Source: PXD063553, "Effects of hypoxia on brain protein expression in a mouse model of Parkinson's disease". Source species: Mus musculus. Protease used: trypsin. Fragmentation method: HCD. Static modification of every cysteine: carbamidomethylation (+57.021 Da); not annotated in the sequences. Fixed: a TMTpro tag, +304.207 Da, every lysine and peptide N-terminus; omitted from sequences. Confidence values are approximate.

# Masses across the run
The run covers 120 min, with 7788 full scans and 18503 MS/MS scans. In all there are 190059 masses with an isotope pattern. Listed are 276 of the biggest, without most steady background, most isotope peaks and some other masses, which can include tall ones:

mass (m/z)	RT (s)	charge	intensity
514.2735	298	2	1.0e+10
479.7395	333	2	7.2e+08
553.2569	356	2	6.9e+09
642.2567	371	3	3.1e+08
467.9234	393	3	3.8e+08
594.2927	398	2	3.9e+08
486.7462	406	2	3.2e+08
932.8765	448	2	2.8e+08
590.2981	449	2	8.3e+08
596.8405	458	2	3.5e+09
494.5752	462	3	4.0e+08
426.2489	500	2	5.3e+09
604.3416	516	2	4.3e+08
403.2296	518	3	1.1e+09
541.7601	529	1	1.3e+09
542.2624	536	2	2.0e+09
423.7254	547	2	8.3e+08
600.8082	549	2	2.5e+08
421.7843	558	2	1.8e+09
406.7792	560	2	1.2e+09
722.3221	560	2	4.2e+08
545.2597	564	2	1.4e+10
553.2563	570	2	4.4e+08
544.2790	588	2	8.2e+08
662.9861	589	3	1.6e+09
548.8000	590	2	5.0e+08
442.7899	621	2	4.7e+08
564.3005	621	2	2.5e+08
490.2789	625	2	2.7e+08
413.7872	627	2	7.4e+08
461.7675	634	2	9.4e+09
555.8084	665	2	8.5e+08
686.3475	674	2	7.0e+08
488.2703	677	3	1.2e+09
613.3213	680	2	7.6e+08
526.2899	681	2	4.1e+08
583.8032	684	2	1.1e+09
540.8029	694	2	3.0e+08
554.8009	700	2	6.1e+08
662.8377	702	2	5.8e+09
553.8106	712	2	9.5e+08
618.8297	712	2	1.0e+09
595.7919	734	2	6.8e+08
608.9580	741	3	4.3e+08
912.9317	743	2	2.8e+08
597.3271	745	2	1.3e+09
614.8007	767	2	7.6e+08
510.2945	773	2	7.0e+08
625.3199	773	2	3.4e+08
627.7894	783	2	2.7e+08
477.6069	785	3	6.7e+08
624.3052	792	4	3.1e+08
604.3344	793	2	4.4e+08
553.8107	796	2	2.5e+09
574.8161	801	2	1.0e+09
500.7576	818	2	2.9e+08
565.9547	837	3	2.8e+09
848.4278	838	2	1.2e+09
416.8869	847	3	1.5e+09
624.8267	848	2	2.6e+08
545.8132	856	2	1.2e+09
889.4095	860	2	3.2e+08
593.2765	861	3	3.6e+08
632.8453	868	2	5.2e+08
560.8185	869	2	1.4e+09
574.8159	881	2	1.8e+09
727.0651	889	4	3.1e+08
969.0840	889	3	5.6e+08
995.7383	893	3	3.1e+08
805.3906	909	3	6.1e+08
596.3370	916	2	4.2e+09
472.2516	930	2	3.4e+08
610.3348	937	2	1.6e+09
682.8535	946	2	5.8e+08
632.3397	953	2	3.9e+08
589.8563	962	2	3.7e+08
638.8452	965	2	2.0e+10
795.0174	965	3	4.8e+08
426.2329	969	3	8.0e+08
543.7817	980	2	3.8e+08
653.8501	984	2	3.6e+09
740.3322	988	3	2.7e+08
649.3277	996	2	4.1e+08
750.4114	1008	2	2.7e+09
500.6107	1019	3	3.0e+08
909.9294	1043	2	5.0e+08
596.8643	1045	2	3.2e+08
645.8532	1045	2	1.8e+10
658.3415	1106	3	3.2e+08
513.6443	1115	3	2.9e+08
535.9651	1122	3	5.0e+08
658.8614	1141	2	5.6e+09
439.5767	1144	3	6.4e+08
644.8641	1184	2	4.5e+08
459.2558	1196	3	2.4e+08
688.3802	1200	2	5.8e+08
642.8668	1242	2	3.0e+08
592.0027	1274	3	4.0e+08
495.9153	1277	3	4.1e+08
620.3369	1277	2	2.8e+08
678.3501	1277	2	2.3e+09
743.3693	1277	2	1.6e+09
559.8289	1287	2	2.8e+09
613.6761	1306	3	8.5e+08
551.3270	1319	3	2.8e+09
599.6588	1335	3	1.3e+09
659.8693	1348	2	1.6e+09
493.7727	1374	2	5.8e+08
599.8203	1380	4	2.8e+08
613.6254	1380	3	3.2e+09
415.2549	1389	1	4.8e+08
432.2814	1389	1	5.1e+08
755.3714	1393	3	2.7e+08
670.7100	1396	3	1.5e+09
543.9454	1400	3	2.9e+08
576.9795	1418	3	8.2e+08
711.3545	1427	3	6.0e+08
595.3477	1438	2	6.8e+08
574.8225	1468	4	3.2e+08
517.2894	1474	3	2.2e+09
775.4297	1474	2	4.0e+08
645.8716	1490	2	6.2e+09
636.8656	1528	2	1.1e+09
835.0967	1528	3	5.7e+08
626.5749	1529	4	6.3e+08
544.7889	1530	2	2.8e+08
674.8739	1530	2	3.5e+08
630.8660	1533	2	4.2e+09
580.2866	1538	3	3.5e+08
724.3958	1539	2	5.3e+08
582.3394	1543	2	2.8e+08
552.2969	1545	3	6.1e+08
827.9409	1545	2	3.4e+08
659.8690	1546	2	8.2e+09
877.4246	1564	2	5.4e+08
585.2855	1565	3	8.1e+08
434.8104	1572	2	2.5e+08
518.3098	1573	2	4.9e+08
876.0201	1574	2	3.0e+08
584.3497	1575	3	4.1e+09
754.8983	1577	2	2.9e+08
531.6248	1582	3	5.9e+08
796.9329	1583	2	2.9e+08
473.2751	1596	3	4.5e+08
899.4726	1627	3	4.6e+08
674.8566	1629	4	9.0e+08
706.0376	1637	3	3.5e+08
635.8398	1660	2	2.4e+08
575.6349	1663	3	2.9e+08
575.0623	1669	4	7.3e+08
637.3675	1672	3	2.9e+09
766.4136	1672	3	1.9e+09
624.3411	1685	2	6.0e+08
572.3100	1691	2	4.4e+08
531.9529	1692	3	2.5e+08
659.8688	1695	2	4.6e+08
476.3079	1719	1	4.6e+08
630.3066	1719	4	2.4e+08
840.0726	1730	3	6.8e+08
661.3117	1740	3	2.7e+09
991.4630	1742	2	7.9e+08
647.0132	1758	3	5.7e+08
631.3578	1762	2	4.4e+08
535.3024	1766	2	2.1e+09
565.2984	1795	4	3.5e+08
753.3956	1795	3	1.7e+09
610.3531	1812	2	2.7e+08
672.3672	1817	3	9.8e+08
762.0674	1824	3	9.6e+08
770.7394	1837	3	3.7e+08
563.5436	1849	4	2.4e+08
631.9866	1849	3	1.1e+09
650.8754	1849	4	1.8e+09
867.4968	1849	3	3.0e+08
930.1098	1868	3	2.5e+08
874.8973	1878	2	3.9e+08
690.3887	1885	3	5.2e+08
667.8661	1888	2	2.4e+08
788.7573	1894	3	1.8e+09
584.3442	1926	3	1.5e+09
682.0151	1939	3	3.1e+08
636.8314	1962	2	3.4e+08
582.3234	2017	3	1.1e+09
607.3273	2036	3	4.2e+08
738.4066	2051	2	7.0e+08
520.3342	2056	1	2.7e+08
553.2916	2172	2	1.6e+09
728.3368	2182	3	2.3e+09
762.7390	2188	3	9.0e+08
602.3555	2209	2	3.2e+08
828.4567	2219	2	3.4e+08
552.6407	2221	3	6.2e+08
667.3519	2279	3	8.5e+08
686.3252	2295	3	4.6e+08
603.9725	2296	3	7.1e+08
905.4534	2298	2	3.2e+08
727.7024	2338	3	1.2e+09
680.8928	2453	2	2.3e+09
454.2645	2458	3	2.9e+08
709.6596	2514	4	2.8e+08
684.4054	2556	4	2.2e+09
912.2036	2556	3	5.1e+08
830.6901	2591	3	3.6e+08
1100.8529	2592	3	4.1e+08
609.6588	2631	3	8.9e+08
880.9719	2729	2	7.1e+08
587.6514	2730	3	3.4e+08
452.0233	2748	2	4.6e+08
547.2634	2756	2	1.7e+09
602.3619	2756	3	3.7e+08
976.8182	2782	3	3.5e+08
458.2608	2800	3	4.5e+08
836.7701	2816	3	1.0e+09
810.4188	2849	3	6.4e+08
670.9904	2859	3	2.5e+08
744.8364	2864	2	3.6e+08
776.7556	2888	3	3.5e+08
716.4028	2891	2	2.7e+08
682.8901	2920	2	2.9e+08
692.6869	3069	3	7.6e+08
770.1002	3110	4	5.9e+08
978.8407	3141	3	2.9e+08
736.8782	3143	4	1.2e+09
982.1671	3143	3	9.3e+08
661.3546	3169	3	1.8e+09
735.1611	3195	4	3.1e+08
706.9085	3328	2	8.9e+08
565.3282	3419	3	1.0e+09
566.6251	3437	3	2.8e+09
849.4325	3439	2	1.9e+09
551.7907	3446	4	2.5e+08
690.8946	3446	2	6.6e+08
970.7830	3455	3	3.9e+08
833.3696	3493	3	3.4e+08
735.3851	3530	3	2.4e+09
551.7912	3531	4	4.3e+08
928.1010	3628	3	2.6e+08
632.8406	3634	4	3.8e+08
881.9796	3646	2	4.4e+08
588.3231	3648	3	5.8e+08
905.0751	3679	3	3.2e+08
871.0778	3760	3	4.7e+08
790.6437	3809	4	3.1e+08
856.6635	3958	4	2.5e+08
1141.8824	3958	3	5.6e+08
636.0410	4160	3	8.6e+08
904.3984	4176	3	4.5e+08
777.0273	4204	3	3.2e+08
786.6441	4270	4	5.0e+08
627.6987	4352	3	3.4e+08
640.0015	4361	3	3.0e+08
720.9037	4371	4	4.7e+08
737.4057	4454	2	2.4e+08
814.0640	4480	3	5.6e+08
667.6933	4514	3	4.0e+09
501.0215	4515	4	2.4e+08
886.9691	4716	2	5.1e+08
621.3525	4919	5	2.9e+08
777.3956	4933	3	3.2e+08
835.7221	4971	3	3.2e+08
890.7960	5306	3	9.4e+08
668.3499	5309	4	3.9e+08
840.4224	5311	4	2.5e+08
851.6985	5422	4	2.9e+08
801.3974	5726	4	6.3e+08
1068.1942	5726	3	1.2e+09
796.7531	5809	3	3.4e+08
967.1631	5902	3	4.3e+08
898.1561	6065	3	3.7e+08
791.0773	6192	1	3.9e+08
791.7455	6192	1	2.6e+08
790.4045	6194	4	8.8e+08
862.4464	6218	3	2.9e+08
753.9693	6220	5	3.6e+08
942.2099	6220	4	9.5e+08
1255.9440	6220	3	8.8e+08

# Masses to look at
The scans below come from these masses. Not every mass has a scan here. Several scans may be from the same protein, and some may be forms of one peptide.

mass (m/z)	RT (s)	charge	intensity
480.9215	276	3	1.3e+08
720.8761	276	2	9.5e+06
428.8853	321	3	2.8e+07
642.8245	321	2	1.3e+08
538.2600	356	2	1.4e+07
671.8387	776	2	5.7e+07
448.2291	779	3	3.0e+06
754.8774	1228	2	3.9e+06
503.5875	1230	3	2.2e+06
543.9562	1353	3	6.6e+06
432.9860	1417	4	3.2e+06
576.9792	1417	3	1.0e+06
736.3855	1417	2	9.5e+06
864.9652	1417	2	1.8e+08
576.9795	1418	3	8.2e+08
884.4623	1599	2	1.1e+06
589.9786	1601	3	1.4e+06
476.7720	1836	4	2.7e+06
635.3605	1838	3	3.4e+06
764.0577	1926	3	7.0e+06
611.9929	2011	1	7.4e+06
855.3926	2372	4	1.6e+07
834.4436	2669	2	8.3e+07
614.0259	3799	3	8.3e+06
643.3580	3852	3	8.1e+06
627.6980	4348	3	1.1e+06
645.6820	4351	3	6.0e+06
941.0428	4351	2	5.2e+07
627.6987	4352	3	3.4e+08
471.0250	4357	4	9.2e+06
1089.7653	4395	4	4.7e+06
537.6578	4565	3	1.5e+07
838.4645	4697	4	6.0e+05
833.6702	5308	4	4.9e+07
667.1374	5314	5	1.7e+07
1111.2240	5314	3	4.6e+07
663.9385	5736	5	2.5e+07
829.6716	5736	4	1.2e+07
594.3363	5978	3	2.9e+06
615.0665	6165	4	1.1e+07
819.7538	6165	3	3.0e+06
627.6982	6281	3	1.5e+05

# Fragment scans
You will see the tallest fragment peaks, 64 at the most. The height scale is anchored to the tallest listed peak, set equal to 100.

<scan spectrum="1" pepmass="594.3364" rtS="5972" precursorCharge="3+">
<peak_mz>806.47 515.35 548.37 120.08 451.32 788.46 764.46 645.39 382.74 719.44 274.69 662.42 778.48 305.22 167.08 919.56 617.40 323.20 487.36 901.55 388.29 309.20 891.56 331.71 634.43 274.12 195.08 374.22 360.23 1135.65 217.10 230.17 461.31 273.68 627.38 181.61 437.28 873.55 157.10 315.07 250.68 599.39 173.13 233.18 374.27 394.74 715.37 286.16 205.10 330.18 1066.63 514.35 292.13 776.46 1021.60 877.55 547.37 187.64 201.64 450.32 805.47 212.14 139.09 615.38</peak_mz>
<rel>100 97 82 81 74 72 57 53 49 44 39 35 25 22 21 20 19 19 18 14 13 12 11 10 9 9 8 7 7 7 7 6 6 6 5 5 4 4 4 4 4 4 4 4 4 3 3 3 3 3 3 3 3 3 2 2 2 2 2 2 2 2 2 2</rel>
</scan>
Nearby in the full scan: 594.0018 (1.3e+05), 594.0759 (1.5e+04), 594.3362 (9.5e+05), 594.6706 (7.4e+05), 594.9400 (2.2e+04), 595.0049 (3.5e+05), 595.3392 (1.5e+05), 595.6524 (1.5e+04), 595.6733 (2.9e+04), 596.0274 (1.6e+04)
Putative IDs:
1. PLFGSIFS(ph)PK | 99%
Protein: Protein chibby homolog 1 (Cby1, Q9D1C2)
Peak identities: {"451.32": "y1", "548.37": "y2", "274.69": "y2++", "715.37": "y3", "515.35": "b2", "662.42": "b3", "719.44": "b4", "806.47": "b5", "919.56": "b6", "1066.63": "b7", "617.40": "y3-H3PO4", "309.20": "y3-H3PO4++", "764.46": "y4-H3PO4", "382.74": "y4-H3PO4++", "877.55": "y5-H3PO4", "1021.60": "y7-H3PO4", "788.46": "b5-H2O", "901.55": "b6-H2O", "1135.65": "b8-H3PO4", "374.27": "a1", "487.36": "a2", "634.43": "a3", "778.48": "a5", "891.56": "a6", "205.10": "FG internal", "274.12": "FGS-H2O internal", "292.13": "FGS internal", "315.07": "FS(ph) internal", "120.08": "immonium F", "305.22": "whole tag"}

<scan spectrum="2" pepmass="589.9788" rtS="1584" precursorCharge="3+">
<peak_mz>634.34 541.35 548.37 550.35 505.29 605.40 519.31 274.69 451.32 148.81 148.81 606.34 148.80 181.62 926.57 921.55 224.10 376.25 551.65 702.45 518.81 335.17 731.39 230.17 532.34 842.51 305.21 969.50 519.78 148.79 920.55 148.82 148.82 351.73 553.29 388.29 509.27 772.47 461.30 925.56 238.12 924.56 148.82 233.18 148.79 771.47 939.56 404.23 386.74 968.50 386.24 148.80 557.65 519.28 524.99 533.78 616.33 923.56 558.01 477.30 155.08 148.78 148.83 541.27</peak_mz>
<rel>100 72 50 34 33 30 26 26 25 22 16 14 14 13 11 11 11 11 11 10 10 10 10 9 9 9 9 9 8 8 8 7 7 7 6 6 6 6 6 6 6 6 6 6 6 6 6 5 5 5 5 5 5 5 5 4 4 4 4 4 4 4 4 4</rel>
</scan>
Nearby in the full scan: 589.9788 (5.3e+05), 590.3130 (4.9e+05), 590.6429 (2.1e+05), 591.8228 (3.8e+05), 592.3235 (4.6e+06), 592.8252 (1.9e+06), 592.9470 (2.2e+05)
Putative IDs:
1. AEEPPAS(ph)PGPK | 99%
Protein: DDB1- and CUL4-associated factor 5 (Dcaf5, Q80T85)
Peak identities: {"451.32": "y1", "548.37": "y2", "274.69": "y2++", "605.40": "y3", "702.45": "y4", "351.73": "y4++", "376.25": "b1", "505.29": "b2", "634.34": "b3", "731.39": "b4", "771.47": "y5-H3PO4", "386.24": "y5-H3PO4++", "842.51": "y6-H3PO4", "939.56": "y7-H3PO4", "518.81": "y8-H3PO4++", "616.33": "b3-H2O", "968.50": "b7-H3PO4", "477.30": "a2", "606.34": "a3", "155.08": "PG internal", "305.21": "whole tag"}

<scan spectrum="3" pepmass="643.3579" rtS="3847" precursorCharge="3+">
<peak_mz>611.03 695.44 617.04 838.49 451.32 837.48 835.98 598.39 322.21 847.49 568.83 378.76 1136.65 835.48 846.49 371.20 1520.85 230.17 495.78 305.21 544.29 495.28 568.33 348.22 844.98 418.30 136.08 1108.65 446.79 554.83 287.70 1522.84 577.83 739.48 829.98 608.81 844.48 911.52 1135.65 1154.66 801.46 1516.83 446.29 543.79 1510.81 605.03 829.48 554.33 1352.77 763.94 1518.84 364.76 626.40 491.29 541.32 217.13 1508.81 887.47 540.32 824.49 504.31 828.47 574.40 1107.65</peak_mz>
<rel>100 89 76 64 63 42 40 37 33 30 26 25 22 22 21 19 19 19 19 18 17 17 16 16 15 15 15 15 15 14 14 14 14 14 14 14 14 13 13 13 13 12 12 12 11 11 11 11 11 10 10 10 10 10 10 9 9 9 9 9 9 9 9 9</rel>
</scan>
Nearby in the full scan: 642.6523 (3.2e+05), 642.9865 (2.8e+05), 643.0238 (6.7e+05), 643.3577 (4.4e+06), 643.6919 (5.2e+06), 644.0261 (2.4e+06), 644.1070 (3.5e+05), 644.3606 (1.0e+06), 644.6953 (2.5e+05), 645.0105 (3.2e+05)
Putative IDs:
1. IRS(ph)LYSEPFK | 99%
Protein: Microtubule-associated protein 6 (Map6, Q7TSJ2)
Peak identities: {"451.32": "y1", "598.39": "y2", "695.44": "y3", "348.22": "y3++", "824.49": "y4", "911.52": "y5", "418.30": "b1", "574.40": "b2", "287.70": "b2++", "371.20": "b3++", "322.21": "b3-H3PO4++", "378.76": "b4-H3PO4++", "543.79": "b6-H2O++", "1135.65": "b7-H3PO4", "568.33": "b7-H3PO4++", "136.08": "immonium Y", "305.21": "whole tag"}

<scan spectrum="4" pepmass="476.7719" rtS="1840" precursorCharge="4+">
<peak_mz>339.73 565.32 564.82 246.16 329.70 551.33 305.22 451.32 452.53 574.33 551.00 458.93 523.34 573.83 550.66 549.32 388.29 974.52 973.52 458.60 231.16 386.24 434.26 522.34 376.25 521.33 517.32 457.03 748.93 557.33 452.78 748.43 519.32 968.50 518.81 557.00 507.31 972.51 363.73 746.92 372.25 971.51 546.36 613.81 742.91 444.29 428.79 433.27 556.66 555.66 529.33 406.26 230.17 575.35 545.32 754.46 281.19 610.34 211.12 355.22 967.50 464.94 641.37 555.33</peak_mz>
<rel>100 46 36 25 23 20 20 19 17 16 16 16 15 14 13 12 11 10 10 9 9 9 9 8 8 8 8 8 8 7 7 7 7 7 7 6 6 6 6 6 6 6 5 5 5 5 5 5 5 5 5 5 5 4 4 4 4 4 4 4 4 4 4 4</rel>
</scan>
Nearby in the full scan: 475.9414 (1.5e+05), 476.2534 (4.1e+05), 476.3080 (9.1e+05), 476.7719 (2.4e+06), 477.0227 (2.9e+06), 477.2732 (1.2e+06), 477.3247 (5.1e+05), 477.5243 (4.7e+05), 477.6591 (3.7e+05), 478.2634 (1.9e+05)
Putative IDs:
1. RQS(ph)LIEDARK | 99%
Protein: Tyrosine 3-monooxygenase (Th, P24529)
Peak identities: {"451.32": "y1", "339.73": "y3++", "231.16": "b1++", "613.81": "b7++", "329.70": "b3-H3PO4++", "386.24": "b4-H3PO4++", "507.31": "b6-H3PO4++", "564.82": "b7-H3PO4++", "305.22": "whole tag", "565.32": "b7-H3PO4++ M+1"}

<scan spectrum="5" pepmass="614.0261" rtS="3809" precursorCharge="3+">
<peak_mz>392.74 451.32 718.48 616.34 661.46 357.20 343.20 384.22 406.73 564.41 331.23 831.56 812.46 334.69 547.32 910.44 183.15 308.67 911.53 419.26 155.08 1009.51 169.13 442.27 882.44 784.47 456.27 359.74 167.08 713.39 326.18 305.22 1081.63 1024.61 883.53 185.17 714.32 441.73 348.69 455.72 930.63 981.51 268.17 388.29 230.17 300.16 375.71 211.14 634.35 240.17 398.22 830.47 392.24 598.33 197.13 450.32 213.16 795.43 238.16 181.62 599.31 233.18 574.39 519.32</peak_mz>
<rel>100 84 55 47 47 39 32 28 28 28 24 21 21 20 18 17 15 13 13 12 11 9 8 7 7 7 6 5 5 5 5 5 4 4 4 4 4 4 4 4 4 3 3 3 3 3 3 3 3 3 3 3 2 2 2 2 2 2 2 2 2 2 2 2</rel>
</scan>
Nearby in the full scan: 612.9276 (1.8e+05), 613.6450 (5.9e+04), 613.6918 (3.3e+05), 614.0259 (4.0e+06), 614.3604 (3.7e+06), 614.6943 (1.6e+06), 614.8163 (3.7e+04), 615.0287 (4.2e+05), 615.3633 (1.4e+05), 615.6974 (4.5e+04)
Putative IDs:
1. NQS(ph)PVVLGPIK | 99%
Protein: Microtubule-associated protein 6 (Map6, Q7TSJ2)
Peak identities: {"451.32": "y1", "564.41": "y2", "661.46": "y3", "331.23": "y3++", "718.48": "y4", "359.74": "y4++", "831.56": "y5", "930.63": "y6", "419.26": "b1", "547.32": "b2", "714.32": "b3", "910.44": "b5", "1009.51": "b6", "616.34": "b3-H3PO4", "713.39": "b4-H3PO4", "812.46": "b5-H3PO4", "911.53": "b6-H3PO4", "1024.61": "b7-H3PO4", "1081.63": "b8-H3PO4", "519.32": "a2", "882.44": "a5", "981.51": "a6", "155.08": "GP internal", "169.13": "PV-CO internal", "183.15": "PI-CO internal", "185.17": "VL-CO internal", "197.13": "PV internal", "211.14": "PI internal", "213.16": "VL internal", "268.17": "LGP internal", "305.22": "whole tag"}

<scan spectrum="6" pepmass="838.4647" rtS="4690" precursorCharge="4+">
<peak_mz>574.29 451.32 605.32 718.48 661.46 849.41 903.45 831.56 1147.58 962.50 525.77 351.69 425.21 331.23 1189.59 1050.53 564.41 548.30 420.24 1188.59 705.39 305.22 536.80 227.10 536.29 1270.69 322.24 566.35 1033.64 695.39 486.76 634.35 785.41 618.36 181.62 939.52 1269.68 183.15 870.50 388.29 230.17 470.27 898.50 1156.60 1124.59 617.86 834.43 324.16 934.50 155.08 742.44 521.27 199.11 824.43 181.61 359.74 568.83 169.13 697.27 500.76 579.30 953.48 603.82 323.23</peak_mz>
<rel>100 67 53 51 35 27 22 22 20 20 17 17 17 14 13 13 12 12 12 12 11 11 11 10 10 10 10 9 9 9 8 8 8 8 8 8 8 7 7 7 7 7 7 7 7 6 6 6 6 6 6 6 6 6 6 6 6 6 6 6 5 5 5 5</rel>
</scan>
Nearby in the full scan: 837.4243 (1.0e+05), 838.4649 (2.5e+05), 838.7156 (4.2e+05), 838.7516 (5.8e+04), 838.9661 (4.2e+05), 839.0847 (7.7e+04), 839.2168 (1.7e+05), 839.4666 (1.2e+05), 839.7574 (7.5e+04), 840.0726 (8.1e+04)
Compared with scan 5, this peptide measures about 1510.77 Da heavier. Recurring here: that scan's y1, y2, y3, y3++, y4, y4++ and y5.
Putative IDs:
1. DQGPM(ox)LPEPPKN(deam)QS(ph)PVVLGPIK | 65%
2. DQGPM(ox)LPEPPKNQ(deam)S(ph)PVVLGPIK | 20%
Protein: Microtubule-associated protein 6 (Map6, Q7TSJ2)
Peak identities for the leading candidate: {"451.32": "y1", "564.41": "y2", "661.46": "y3", "331.23": "y3++", "718.48": "y4", "359.74": "y4++", "831.56": "y5", "420.24": "b1", "548.30": "b2", "605.32": "b3", "849.41": "b5", "962.50": "b6", "1188.59": "b8", "785.41": "b5-CH4SO", "898.50": "b6-CH4SO", "1124.59": "b8-CH4SO", "934.50": "a6", "324.16": "PEP internal", "742.44": "PPKN(deam) internal", "870.50": "PPKN(deam)Q internal", "305.22": "whole tag", "1189.59": "b8 M+1"}

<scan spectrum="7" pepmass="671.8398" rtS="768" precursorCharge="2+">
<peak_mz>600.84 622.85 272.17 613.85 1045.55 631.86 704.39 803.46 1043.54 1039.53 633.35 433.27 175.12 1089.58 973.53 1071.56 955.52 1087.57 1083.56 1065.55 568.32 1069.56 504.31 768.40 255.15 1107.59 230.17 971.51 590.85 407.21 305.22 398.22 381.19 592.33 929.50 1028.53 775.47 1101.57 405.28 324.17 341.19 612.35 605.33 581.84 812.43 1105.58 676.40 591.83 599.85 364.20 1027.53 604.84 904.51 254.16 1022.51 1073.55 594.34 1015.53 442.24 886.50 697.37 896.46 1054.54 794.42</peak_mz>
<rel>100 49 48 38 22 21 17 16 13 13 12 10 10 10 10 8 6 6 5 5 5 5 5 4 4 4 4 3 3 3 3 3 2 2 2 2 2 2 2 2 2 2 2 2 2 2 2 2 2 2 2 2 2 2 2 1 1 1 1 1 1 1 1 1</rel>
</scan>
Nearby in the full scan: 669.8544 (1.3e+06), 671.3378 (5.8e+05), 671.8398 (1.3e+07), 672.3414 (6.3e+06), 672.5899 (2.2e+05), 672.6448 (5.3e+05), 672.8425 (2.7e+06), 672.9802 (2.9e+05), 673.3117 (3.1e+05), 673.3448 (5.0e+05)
Putative IDs:
1. QAEAVTS(ph)PR | 99%
Protein: Tyrosine 3-monooxygenase (Th, P24529)
Peak identities: {"175.12": "y1", "272.17": "y2", "433.27": "b1", "504.31": "b2", "633.35": "b3", "704.39": "b4", "803.46": "b5", "904.51": "b6", "254.16": "y2-H2O", "255.15": "y2-NH3", "341.19": "y3-H3PO4", "442.24": "y4-H3PO4", "612.35": "y6-H3PO4", "812.43": "y8-H3PO4", "886.50": "b6-H2O", "973.53": "b7-H3PO4", "405.28": "a1", "676.40": "a4", "775.47": "a5", "622.85": "p-H3PO4++", "305.22": "whole tag"}

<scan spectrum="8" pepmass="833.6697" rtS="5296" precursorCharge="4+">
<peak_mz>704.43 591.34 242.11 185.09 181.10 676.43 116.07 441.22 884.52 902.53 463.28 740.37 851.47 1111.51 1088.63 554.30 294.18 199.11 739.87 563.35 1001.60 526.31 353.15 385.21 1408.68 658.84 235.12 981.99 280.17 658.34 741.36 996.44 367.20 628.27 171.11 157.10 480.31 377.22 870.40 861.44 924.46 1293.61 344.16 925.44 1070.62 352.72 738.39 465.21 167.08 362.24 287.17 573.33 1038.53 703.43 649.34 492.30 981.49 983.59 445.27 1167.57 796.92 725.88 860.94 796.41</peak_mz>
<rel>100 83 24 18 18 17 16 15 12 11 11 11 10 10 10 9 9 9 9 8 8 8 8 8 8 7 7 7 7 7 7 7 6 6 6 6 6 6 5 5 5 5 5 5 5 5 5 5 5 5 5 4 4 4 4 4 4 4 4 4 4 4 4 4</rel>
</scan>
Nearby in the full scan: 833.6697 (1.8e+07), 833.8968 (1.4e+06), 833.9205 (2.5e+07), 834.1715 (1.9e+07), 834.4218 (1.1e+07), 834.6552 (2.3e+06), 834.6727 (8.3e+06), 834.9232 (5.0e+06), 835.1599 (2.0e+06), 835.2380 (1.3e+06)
Putative IDs:
1. GTQLPTVSPSPPVM(ox)IPTVPHTEYIEGS(ph)P | 85%
Protein: Microtubule-associated protein 6 (Map6, Q7TSJ2)
Peak identities: {"116.07": "y1", "362.24": "b1", "463.28": "b2", "591.34": "b3", "704.43": "b4", "902.53": "b6", "1001.60": "b7", "1088.63": "b8", "185.09": "y2-H3PO4", "242.11": "y3-H3PO4", "1111.51": "y10-H3PO4", "1408.68": "y13-H3PO4", "981.49": "y18-H3PO4++", "445.27": "b2-H2O", "573.33": "b3-H2O", "884.52": "b6-H2O", "983.59": "b7-H2O", "1070.62": "b8-H2O", "563.35": "a3", "676.43": "a4", "171.11": "PT-CO internal", "181.10": "PT-H2O internal", "199.11": "PT internal", "235.12": "PH internal", "294.18": "PPV internal", "344.16": "PVM(ox) internal", "385.21": "PTVS internal", "441.22": "PPVM(ox) internal", "465.21": "PHTE internal", "554.30": "PPVM(ox)I internal", "628.27": "PHTEY internal", "741.36": "PHTEYI internal", "981.99": "y18-H3PO4++ M+1"}

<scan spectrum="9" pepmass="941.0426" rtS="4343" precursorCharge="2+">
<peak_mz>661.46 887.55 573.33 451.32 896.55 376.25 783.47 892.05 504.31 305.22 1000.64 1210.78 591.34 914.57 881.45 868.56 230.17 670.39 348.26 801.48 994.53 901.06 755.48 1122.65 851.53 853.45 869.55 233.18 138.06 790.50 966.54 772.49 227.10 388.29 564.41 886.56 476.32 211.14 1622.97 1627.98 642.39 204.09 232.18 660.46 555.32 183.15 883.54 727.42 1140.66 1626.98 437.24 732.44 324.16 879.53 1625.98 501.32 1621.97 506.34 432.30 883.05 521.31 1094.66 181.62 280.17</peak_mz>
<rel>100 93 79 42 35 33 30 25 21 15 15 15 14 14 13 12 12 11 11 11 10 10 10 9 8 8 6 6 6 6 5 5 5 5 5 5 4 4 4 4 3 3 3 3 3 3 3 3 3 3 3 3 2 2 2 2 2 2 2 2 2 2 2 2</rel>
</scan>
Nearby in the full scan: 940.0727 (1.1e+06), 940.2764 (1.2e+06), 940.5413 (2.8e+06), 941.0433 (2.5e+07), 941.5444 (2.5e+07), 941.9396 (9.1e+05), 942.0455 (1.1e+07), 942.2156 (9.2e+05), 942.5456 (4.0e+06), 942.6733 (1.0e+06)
Putative IDs:
1. AQS(ph)PLLPEPLK | 99%
Protein: Microtubule-associated protein 6 (Map6, Q7TSJ2)
Peak identities: {"451.32": "y1", "564.41": "y2", "661.46": "y3", "790.50": "y4", "887.55": "y5", "1000.64": "y6", "1210.78": "y8", "376.25": "b1", "504.31": "b2", "881.45": "b5", "994.53": "b6", "772.49": "y4-H2O", "869.55": "y5-H2O", "573.33": "b3-H3PO4", "670.39": "b4-H3PO4", "783.47": "b5-H3PO4", "896.55": "b6-H3PO4", "1122.65": "b8-H3PO4", "348.26": "a1", "476.32": "a2", "853.45": "a5", "966.54": "a6", "892.05": "p-H3PO4++", "183.15": "PL-CO internal", "211.14": "PL internal", "227.10": "PE internal", "324.16": "PEP internal", "437.24": "LPEP internal", "305.22": "whole tag"}

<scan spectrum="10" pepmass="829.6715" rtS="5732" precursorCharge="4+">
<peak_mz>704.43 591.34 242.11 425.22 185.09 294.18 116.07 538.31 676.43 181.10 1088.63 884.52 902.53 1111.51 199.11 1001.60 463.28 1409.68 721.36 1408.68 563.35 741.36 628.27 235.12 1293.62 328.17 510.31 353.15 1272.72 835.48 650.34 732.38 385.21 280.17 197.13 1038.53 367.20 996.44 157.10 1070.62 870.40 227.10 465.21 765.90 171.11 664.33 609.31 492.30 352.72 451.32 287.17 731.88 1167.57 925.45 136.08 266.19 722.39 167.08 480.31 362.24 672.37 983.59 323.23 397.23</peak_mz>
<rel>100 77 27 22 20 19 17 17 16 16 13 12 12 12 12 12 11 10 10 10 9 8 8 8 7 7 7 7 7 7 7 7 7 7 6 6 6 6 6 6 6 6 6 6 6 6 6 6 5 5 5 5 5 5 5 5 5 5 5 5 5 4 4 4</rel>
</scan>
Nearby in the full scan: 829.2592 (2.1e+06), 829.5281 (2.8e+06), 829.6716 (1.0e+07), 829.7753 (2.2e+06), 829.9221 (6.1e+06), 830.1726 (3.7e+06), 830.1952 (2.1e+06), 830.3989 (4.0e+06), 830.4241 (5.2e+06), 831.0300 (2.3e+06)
Against scan 8, the neutral mass is about 15.99 Da lighter. The peaks in common include scan 8's b1, b2, b3, b4, b6, b7, b8 and y1.
Putative IDs:
1. GTQLPTVSPSPPVMIPTVPHTEYIEGS(ph)P | 85%
Protein: Microtubule-associated protein 6 (Map6, Q7TSJ2)
Peak identities: {"116.07": "y1", "362.24": "b1", "463.28": "b2", "591.34": "b3", "704.43": "b4", "902.53": "b6", "1001.60": "b7", "1088.63": "b8", "1272.72": "b10", "185.09": "y2-H3PO4", "242.11": "y3-H3PO4", "1111.51": "y10-H3PO4", "1408.68": "y13-H3PO4", "884.52": "b6-H2O", "983.59": "b7-H2O", "1070.62": "b8-H2O", "563.35": "a3", "676.43": "a4", "171.11": "PT-CO internal", "181.10": "PT-H2O internal", "197.13": "PV internal", "199.11": "PT internal", "235.12": "PH internal", "294.18": "PPV internal", "328.17": "PVM internal", "385.21": "PTVS internal", "425.22": "PPVM internal", "465.21": "PHTE internal", "538.31": "PPVMI internal", "609.31": "PSPPVM internal", "628.27": "PHTEY internal", "741.36": "PHTEYI internal", "136.08": "immonium Y", "1409.68": "y13-H3PO4 M+1"}

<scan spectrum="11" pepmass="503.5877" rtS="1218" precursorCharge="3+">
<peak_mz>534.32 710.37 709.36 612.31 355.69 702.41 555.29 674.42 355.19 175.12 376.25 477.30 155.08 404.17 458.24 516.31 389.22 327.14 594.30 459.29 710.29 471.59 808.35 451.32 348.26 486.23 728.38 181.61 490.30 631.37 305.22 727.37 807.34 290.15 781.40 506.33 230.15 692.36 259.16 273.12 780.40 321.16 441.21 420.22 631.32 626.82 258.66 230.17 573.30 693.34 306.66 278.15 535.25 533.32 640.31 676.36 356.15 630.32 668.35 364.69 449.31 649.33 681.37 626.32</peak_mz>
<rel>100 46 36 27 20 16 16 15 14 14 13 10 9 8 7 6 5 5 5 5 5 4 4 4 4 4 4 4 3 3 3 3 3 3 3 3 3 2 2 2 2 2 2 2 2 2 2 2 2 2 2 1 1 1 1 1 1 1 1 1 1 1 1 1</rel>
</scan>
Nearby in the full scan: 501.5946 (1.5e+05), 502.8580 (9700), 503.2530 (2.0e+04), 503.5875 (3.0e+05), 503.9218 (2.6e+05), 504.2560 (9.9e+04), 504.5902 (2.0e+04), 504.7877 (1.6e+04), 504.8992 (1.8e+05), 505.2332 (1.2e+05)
Putative IDs:
1. ATGPAPGPS(ph)VDR | 99%
Protein: Microtubule-associated protein 6 (Map6, Q7TSJ2)
Peak identities: {"175.12": "y1", "290.15": "y2", "389.22": "y3", "327.14": "y5++", "710.29": "y6", "807.34": "y7", "404.17": "y7++", "376.25": "b1", "477.30": "b2", "534.32": "b3", "631.37": "b4", "702.41": "b5", "273.12": "y2-NH3", "458.24": "y4-H3PO4", "555.29": "y5-H3PO4", "278.15": "y5-H3PO4++", "612.31": "y6-H3PO4", "306.66": "y6-H3PO4++", "709.36": "y7-H3PO4", "355.19": "y7-H3PO4++", "780.40": "y8-H3PO4", "459.29": "b2-H2O", "516.31": "b3-H2O", "348.26": "a1", "449.31": "a2", "506.33": "a3", "674.42": "a5", "155.08": "GP internal", "420.22": "PAPGP internal", "305.22": "whole tag"}

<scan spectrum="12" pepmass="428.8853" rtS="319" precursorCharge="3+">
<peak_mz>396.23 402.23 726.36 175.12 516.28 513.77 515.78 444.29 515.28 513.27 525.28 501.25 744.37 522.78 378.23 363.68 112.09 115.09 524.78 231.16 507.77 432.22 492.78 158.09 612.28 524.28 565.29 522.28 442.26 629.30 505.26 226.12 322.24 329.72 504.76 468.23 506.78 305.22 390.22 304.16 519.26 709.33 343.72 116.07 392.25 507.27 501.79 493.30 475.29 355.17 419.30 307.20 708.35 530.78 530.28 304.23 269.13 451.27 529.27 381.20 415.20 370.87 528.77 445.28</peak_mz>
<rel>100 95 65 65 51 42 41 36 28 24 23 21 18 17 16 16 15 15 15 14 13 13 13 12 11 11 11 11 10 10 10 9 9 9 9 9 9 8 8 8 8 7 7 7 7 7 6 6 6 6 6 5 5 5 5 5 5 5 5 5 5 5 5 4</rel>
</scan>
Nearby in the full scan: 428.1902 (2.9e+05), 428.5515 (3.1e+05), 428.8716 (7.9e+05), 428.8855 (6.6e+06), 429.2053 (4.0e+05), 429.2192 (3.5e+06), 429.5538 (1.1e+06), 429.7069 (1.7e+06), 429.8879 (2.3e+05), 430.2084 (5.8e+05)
Putative IDs:
1. RPQS(ph)QER | 99%
Protein: Microtubule-associated protein 6 (Map6, Q7TSJ2)
Peak identities: {"175.12": "y1", "304.16": "y2", "432.22": "y3", "231.16": "b1++", "343.72": "b3++", "158.09": "y1-NH3", "415.20": "y3-NH3", "501.25": "y4-H3PO4", "629.30": "y5-H3PO4", "726.36": "y6-H3PO4", "363.68": "y6-H3PO4++", "378.23": "b4-H3PO4++", "442.26": "b5-H3PO4++", "506.78": "b6-H3PO4++", "396.23": "p-H3PO4+++", "112.09": "immonium R-NH3", "305.22": "whole tag"}

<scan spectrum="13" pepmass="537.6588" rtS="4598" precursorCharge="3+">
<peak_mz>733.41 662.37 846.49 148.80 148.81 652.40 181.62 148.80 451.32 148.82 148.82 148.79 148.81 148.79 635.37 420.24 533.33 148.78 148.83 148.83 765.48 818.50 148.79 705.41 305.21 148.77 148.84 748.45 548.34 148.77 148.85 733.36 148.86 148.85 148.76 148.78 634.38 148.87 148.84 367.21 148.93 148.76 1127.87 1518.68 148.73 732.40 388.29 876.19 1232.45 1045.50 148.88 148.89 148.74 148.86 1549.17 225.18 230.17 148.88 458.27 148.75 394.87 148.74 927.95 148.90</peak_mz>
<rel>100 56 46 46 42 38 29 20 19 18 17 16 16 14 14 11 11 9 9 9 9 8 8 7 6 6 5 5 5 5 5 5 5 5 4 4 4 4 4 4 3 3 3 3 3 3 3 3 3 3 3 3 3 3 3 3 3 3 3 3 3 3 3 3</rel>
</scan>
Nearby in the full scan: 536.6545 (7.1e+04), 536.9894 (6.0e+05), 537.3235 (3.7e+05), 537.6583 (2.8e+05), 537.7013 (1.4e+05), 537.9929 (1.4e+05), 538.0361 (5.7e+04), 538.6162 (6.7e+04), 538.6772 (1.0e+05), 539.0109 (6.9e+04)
Putative IDs:
1. DLEALLNSK | 95%
Protein: Prelamin-A/C (Lmna, P48678)
Peak identities: {"451.32": "y1", "652.40": "y3", "765.48": "y4", "420.24": "b1", "533.33": "b2", "662.37": "b3", "733.41": "b4", "846.49": "b5", "635.37": "y3-NH3", "748.45": "y4-NH3", "634.38": "a3", "705.41": "a4", "818.50": "a5", "305.21": "whole tag"}

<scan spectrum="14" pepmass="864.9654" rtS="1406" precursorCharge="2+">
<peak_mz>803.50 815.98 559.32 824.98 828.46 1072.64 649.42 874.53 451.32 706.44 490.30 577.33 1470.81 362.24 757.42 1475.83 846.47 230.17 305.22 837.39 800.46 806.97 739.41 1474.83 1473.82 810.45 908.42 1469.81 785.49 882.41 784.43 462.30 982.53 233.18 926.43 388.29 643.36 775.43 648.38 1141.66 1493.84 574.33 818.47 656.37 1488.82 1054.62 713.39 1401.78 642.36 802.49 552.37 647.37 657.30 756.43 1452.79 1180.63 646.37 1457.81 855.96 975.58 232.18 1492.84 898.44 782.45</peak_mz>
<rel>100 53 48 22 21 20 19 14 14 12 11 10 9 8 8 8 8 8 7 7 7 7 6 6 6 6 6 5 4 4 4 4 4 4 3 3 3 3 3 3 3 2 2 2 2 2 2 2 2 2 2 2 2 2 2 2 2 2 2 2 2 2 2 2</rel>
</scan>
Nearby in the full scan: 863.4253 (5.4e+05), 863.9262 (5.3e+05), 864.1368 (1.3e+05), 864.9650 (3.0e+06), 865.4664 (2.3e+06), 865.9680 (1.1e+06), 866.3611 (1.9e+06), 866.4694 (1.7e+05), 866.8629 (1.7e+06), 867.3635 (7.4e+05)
Putative IDs:
1. GQS(ph)PTAPGPTK | 99%
Protein: Microtubule-associated protein 6 (Map6, Q7TSJ2)
Peak identities: {"451.32": "y1", "552.37": "y2", "649.42": "y3", "706.44": "y4", "803.50": "y5", "874.53": "y6", "975.58": "y7", "1072.64": "y8", "362.24": "b1", "490.30": "b2", "657.30": "b3", "926.43": "b6", "785.49": "y5-H2O", "1054.62": "y8-H2O", "1141.66": "y9-H3PO4", "559.32": "b3-H3PO4", "656.37": "b4-H3PO4", "757.42": "b5-H3PO4", "837.39": "b5-H2O", "828.46": "b6-H3PO4", "908.42": "b6-H2O", "982.53": "b8-H3PO4", "1180.63": "b10-H3PO4", "462.30": "a2", "898.44": "a6", "815.98": "p-H3PO4++", "855.96": "p-H2O++", "305.22": "whole tag"}

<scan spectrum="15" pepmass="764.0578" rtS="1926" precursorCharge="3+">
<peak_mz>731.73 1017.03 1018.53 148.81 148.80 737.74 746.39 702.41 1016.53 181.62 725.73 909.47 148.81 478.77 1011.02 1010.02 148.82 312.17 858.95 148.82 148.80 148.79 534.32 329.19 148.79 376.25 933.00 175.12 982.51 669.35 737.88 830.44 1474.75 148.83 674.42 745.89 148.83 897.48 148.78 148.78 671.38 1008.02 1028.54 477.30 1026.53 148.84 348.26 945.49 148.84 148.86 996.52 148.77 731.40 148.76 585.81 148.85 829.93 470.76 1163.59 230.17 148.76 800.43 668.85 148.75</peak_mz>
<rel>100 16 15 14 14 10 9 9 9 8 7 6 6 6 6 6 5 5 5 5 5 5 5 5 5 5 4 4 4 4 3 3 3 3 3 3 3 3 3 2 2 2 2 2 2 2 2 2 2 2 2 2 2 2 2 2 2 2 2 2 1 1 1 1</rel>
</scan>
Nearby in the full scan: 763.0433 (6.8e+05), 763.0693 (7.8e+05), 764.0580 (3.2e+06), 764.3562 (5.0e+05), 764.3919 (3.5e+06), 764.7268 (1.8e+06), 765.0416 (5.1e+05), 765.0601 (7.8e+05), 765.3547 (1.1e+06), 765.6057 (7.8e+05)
Compared with scan 11, the neutral mass is about 781.41 Da heavier. Recurring here: scan 11's b1, b2, b3, b5 and y1.
Putative IDs:
1. ATGPAPGPS(ph)VDRETVAAPGR | 90%
Protein: Microtubule-associated protein 6 (Map6, Q7TSJ2)
Peak identities: {"175.12": "y1", "329.19": "y3", "671.38": "y7", "800.43": "y8", "478.77": "y9++", "585.81": "y11++", "376.25": "b1", "477.30": "b2", "534.32": "b3", "702.41": "b5", "312.17": "y3-NH3", "668.85": "y13-H3PO4++", "745.89": "y15-H3PO4++", "829.93": "y17-H3PO4++", "348.26": "a1", "674.42": "a5", "731.40": "p-H3PO4+++"}

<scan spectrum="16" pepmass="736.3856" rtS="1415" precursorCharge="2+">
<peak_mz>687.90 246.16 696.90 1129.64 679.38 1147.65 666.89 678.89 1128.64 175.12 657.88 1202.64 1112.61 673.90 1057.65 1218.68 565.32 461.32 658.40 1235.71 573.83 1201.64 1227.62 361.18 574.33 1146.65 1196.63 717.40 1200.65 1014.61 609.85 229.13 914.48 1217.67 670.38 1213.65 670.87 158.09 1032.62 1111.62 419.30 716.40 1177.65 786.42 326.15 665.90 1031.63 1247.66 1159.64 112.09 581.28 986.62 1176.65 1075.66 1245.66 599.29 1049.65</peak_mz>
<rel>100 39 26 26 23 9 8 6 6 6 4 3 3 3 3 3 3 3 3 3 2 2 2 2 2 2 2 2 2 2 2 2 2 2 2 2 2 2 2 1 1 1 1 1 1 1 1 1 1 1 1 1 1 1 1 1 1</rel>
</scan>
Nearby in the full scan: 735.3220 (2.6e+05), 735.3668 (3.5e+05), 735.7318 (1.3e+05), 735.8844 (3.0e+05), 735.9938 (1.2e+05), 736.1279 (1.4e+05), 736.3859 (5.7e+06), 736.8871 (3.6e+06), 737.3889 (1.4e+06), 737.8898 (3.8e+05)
Putative IDs:
1. RQS(ph)LIEDAR | 99%
Protein: Tyrosine 3-monooxygenase (Th, P24529)
Peak identities: {"175.12": "y1", "246.16": "y2", "361.18": "y3", "716.40": "y6", "461.32": "b1", "158.09": "y1-NH3", "229.13": "y2-NH3", "658.40": "b3-H3PO4", "1128.64": "b7-H3PO4", "112.09": "immonium R-NH3"}

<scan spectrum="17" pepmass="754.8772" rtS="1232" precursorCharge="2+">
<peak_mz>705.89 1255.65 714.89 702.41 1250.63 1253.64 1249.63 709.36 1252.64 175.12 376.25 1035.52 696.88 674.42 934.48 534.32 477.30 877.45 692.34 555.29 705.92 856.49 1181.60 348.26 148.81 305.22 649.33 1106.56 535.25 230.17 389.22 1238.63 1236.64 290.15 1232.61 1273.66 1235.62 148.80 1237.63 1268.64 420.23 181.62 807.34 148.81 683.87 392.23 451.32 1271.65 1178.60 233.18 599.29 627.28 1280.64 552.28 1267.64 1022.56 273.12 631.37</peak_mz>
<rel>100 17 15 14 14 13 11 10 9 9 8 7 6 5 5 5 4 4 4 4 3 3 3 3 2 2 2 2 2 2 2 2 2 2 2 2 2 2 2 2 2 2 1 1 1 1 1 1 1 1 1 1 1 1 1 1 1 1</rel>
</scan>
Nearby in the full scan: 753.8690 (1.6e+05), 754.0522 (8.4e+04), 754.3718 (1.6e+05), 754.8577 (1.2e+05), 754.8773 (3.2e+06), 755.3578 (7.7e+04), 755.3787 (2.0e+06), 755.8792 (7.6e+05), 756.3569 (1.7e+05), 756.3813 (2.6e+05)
Same neutral mass as scan 11, at another charge and at about the same time. Recurring here: that scan's b2, b3, b4, b5, y1, y2, y3 and y7.
Putative IDs:
1. ATGPAPGPS(ph)VDR | 99%
Protein: Microtubule-associated protein 6 (Map6, Q7TSJ2)
Peak identities: {"175.12": "y1", "290.15": "y2", "389.22": "y3", "807.34": "y7", "376.25": "b1", "477.30": "b2", "534.32": "b3", "631.37": "b4", "702.41": "b5", "856.49": "b7", "273.12": "y2-NH3", "555.29": "y5-H3PO4", "709.36": "y7-H3PO4", "877.45": "y9-H3PO4", "934.48": "y10-H3PO4", "1035.52": "y11-H3PO4", "1022.56": "b9-H3PO4", "348.26": "a1", "674.42": "a5", "705.89": "p-H3PO4++", "420.23": "PAPGP internal", "305.22": "whole tag"}

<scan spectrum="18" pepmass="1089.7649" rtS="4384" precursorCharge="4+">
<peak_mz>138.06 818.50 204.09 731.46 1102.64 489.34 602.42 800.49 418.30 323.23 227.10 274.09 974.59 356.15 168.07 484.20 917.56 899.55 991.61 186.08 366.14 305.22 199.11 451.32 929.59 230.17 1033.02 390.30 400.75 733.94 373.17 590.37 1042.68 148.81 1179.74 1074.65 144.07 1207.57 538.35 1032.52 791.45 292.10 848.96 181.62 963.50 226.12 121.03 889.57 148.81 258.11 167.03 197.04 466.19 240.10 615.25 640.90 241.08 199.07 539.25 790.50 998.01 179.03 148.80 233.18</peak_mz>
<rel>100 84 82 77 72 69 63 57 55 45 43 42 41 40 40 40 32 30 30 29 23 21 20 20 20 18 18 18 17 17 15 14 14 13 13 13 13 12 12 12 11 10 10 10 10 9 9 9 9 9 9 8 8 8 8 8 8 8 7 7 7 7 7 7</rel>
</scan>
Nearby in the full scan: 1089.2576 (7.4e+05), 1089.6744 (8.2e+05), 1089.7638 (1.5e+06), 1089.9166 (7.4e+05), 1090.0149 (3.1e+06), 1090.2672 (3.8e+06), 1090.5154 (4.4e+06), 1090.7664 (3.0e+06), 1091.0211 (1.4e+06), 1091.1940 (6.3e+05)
Putative IDs: none found

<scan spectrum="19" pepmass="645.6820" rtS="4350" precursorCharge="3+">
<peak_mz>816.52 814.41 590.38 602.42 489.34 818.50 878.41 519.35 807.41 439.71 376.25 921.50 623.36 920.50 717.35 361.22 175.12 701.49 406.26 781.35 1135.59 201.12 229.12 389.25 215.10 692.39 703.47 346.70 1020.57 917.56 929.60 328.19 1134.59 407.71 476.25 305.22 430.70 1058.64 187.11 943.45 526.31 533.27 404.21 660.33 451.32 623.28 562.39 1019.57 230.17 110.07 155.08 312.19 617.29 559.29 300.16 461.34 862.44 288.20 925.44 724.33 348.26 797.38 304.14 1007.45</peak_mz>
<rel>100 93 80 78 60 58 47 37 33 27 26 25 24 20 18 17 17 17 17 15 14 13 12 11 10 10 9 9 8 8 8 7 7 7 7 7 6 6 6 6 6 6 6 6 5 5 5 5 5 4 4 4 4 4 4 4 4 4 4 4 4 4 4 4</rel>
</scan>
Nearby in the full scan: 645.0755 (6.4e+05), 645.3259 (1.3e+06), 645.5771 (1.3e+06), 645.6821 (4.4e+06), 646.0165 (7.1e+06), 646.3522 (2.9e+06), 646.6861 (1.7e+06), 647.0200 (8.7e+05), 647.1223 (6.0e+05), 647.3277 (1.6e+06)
Putative IDs:
1. TLAIDVLDS(ph)PHTIR | 99%
Protein: Tyrosine 3-monooxygenase (Th, P24529)
Peak identities: {"175.12": "y1", "288.20": "y2", "389.25": "y3", "526.31": "y4", "623.36": "y5", "312.19": "y5++", "406.26": "b1", "519.35": "b2", "590.38": "b3", "703.47": "b4", "818.50": "b5", "917.56": "b6", "692.39": "y6-H3PO4", "346.70": "y6-H3PO4++", "807.41": "y7-H3PO4", "404.21": "y7-H3PO4++", "920.50": "y8-H3PO4", "1019.57": "y9-H3PO4", "1134.59": "y10-H3PO4", "562.39": "a3", "300.16": "AID internal", "328.19": "IDV internal", "110.07": "immonium H", "305.22": "whole tag"}

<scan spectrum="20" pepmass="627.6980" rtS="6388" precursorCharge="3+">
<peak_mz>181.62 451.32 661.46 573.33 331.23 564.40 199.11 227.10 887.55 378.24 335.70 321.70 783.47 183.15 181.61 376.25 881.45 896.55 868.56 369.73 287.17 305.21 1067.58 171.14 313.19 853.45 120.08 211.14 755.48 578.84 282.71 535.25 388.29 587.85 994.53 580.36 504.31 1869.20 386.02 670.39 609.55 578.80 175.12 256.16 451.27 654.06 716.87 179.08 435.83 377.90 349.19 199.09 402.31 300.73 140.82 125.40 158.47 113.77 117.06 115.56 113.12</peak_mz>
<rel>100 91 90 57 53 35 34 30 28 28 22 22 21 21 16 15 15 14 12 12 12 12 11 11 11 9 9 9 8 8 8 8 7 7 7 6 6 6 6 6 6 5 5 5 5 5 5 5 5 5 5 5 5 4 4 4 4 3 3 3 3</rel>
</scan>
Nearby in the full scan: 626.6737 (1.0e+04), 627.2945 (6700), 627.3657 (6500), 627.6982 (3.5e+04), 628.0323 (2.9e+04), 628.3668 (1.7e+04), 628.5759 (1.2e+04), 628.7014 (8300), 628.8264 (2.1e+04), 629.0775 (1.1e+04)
Same neutral mass as scan 9, in a different charge state, but 34 min later. Recurring here: that scan's b1, b2, b5, b6, y1, y2, y3 and y5.
Putative IDs:
1. AQS(ph)PLLPEPLK | 99%
Protein: Microtubule-associated protein 6 (Map6, Q7TSJ2)
Peak identities: {"451.32": "y1", "564.40": "y2", "282.71": "y2++", "661.46": "y3", "331.23": "y3++", "887.55": "y5", "376.25": "b1", "504.31": "b2", "881.45": "b5", "994.53": "b6", "573.33": "b3-H3PO4", "670.39": "b4-H3PO4", "783.47": "b5-H3PO4", "896.55": "b6-H3PO4", "853.45": "a5", "183.15": "PL-CO internal", "199.11": "PE-CO internal", "211.14": "PL internal", "227.10": "PE internal", "305.21": "whole tag"}

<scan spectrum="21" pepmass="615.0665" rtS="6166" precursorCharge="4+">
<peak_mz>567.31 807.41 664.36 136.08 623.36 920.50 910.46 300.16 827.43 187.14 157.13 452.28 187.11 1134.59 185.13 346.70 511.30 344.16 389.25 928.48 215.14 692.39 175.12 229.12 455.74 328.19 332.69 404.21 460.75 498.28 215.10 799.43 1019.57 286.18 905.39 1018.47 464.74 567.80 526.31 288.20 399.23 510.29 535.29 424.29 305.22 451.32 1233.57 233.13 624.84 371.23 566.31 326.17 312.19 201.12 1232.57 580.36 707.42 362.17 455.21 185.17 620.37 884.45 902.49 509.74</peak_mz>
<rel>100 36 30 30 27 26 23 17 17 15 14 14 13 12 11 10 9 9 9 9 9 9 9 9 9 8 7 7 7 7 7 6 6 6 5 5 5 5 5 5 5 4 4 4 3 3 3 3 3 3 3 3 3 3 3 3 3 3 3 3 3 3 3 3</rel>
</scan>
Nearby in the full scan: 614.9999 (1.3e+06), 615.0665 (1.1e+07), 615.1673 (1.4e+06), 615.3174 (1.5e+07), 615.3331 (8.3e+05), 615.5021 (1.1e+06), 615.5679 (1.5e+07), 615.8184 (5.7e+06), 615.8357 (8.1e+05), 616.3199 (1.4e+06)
Relative to scan 19, this peptide measures about 522.21 Da heavier. The peaks in common include that scan's y1, y2, y3, y4, y5 and y5++. Shifted by that mass: that scan's b1 to 928.48 (b5 here).
Putative IDs:
1. FDPYTLAIDVLDS(ph)PHTIR | 99%
Protein: Tyrosine 3-monooxygenase (Th, P24529)
Peak identities: {"175.12": "y1", "288.20": "y2", "389.25": "y3", "526.31": "y4", "623.36": "y5", "312.19": "y5++", "905.39": "y7", "1018.47": "y8", "509.74": "y8++", "1232.57": "y10", "452.28": "b1", "567.31": "b2", "664.36": "b3", "827.43": "b4", "928.48": "b5", "692.39": "y6-H3PO4", "346.70": "y6-H3PO4++", "807.41": "y7-H3PO4", "404.21": "y7-H3PO4++", "920.50": "y8-H3PO4", "460.75": "y8-H3PO4++", "1019.57": "y9-H3PO4", "510.29": "y9-H3PO4++", "1134.59": "y10-H3PO4", "567.80": "y10-H3PO4++", "910.46": "b5-H2O", "424.29": "a1", "799.43": "a4", "157.13": "LA-CO internal", "185.13": "LA internal", "187.11": "DV-CO internal", "187.14": "TL-CO internal", "201.12": "ID-CO internal", "215.10": "DV internal", "215.14": "TL internal", "229.12": "ID internal", "286.18": "TLA internal", "300.16": "AID internal", "328.19": "IDV internal", "344.16": "PYT-H2O internal", "362.17": "PYT internal", "399.23": "AIDV internal", "136.08": "immonium Y", "305.22": "whole tag", "1233.57": "y10 M+1"}

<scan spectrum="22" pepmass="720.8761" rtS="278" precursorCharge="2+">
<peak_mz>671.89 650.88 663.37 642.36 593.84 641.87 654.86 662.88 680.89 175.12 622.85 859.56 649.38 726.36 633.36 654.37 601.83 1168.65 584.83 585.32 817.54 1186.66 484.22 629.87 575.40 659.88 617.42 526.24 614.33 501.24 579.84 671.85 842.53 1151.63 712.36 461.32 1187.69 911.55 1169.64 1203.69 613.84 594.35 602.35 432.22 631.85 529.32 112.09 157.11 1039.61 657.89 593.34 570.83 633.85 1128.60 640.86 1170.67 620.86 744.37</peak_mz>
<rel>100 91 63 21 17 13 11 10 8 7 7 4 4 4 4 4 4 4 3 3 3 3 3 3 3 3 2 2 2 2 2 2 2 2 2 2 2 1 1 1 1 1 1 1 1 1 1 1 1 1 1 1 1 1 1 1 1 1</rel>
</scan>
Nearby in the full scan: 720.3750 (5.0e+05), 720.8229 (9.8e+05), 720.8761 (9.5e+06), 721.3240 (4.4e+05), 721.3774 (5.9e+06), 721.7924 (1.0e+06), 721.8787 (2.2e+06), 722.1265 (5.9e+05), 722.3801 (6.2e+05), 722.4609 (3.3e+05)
Putative IDs:
1. RRPQS(ph)QER | 99%
Protein: Microtubule-associated protein 6 (Map6, Q7TSJ2)
Peak identities: {"175.12": "y1", "432.22": "y3", "461.32": "b1", "617.42": "b2", "842.53": "b4", "157.11": "y1-H2O", "501.24": "y4-H3PO4", "726.36": "y6-H3PO4", "911.55": "b5-H3PO4", "1039.61": "b6-H3PO4", "1168.65": "b7-H3PO4", "584.83": "b7-H3PO4++", "671.89": "p-H3PO4++", "712.36": "p-NH3++", "112.09": "immonium R-NH3"}

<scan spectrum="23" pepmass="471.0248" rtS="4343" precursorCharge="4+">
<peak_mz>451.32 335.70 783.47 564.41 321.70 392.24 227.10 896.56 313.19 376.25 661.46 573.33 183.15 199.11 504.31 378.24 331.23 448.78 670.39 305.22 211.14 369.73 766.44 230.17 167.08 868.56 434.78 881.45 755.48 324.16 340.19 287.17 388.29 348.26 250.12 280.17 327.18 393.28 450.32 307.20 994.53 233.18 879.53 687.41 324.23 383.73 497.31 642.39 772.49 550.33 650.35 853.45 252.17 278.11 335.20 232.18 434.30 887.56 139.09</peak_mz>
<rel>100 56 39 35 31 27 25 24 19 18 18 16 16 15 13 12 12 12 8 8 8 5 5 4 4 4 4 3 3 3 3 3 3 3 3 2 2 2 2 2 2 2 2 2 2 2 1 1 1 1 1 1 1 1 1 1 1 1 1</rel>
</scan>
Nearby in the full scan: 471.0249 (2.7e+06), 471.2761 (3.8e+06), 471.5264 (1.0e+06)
Same neutral mass as scan 9, in a different charge state and at about the same time. Recurring here: scan 9's b1, b2, b5, b6, y1, y2, y3 and y5.
Putative IDs:
1. AQS(ph)PLLPEPLK | 99%
Protein: Microtubule-associated protein 6 (Map6, Q7TSJ2)
Peak identities: {"451.32": "y1", "564.41": "y2", "661.46": "y3", "331.23": "y3++", "887.56": "y5", "376.25": "b1", "504.31": "b2", "881.45": "b5", "994.53": "b6", "434.30": "y1-NH3", "772.49": "y4-H2O", "573.33": "b3-H3PO4", "670.39": "b4-H3PO4", "783.47": "b5-H3PO4", "896.56": "b6-H3PO4", "348.26": "a1", "853.45": "a5", "183.15": "PL-CO internal", "199.11": "PE-CO internal", "211.14": "PL internal", "227.10": "PE internal", "324.16": "PEP internal", "324.23": "PLL internal", "340.19": "LPE internal", "550.33": "PLLPE internal", "305.22": "whole tag"}

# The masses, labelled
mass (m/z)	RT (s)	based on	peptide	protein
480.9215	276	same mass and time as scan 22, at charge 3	RRPQS(ph)QER	Map6
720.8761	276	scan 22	RRPQS(ph)QER	Map6
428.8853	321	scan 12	RPQS(ph)QER	Map6
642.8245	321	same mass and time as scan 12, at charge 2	RPQS(ph)QER	Map6
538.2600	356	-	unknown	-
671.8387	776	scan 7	QAEAVTS(ph)PR	Th
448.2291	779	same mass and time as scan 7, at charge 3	QAEAVTS(ph)PR	Th
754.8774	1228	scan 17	ATGPAPGPS(ph)VDR	Map6
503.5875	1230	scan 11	ATGPAPGPS(ph)VDR	Map6
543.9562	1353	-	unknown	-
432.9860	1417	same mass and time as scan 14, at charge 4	GQS(ph)PTAPGPTK	Map6
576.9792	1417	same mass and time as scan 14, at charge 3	GQS(ph)PTAPGPTK	Map6
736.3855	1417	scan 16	RQS(ph)LIEDAR	Th
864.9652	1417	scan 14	GQS(ph)PTAPGPTK	Map6
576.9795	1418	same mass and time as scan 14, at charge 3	GQS(ph)PTAPGPTK	Map6
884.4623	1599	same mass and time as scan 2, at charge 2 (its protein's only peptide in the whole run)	AEEPPAS(ph)PGPK	Dcaf5 (rests on one peptide)
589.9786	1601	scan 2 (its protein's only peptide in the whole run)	AEEPPAS(ph)PGPK	Dcaf5 (rests on one peptide)
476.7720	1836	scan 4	RQS(ph)LIEDARK	Th
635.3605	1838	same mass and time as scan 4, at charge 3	RQS(ph)LIEDARK	Th
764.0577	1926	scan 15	ATGPAPGPS(ph)VDRETVAAPGR	Map6
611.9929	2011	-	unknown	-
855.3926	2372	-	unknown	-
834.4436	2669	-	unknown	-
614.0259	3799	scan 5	NQS(ph)PVVLGPIK	Map6
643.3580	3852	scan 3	IRS(ph)LYSEPFK	Map6
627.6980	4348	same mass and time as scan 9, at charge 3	AQS(ph)PLLPEPLK	Map6
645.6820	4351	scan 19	TLAIDVLDS(ph)PHTIR	Th
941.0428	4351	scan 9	AQS(ph)PLLPEPLK	Map6
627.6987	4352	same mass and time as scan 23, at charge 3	AQS(ph)PLLPEPLK	Map6
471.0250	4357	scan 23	AQS(ph)PLLPEPLK	Map6
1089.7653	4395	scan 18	unknown	-
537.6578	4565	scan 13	DLEALLNSK	Lmna
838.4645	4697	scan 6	DQGPM(ox)LPEPPKN(deam)QS(ph)PVVLGPIK (uncertain)	Map6
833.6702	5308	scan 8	GTQLPTVSPSPPVM(ox)IPTVPHTEYIEGS(ph)P	Map6
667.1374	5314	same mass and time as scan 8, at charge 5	GTQLPTVSPSPPVM(ox)IPTVPHTEYIEGS(ph)P	Map6
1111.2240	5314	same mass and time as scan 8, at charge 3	GTQLPTVSPSPPVM(ox)IPTVPHTEYIEGS(ph)P	Map6
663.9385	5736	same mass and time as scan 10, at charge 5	GTQLPTVSPSPPVMIPTVPHTEYIEGS(ph)P	Map6
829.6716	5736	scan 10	GTQLPTVSPSPPVMIPTVPHTEYIEGS(ph)P	Map6
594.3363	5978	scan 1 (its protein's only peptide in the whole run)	PLFGSIFS(ph)PK	Cby1 (rests on one peptide)
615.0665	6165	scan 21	FDPYTLAIDVLDS(ph)PHTIR	Th
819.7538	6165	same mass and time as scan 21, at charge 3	FDPYTLAIDVLDS(ph)PHTIR	Th
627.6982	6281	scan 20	AQS(ph)PLLPEPLK	Map6

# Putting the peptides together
- Scans 3, 5, 6, 8, 9, 10, 11, 12, 14, 15, 17, 20, 22 and 23: 10 peptides of Microtubule-associated protein 6 (Map6, Q7TSJ2). These scans cover residues 78-97, 194-201, 489-498, 630-640, 685-695, 819-840 and 879-906 of its 906 residues.
- Scans 4, 7, 16, 19 and 21: 5 peptides of Tyrosine 3-monooxygenase (Th, P24529). These scans cover residues 25-33, 38-47 and 460-477 of its 498 residues.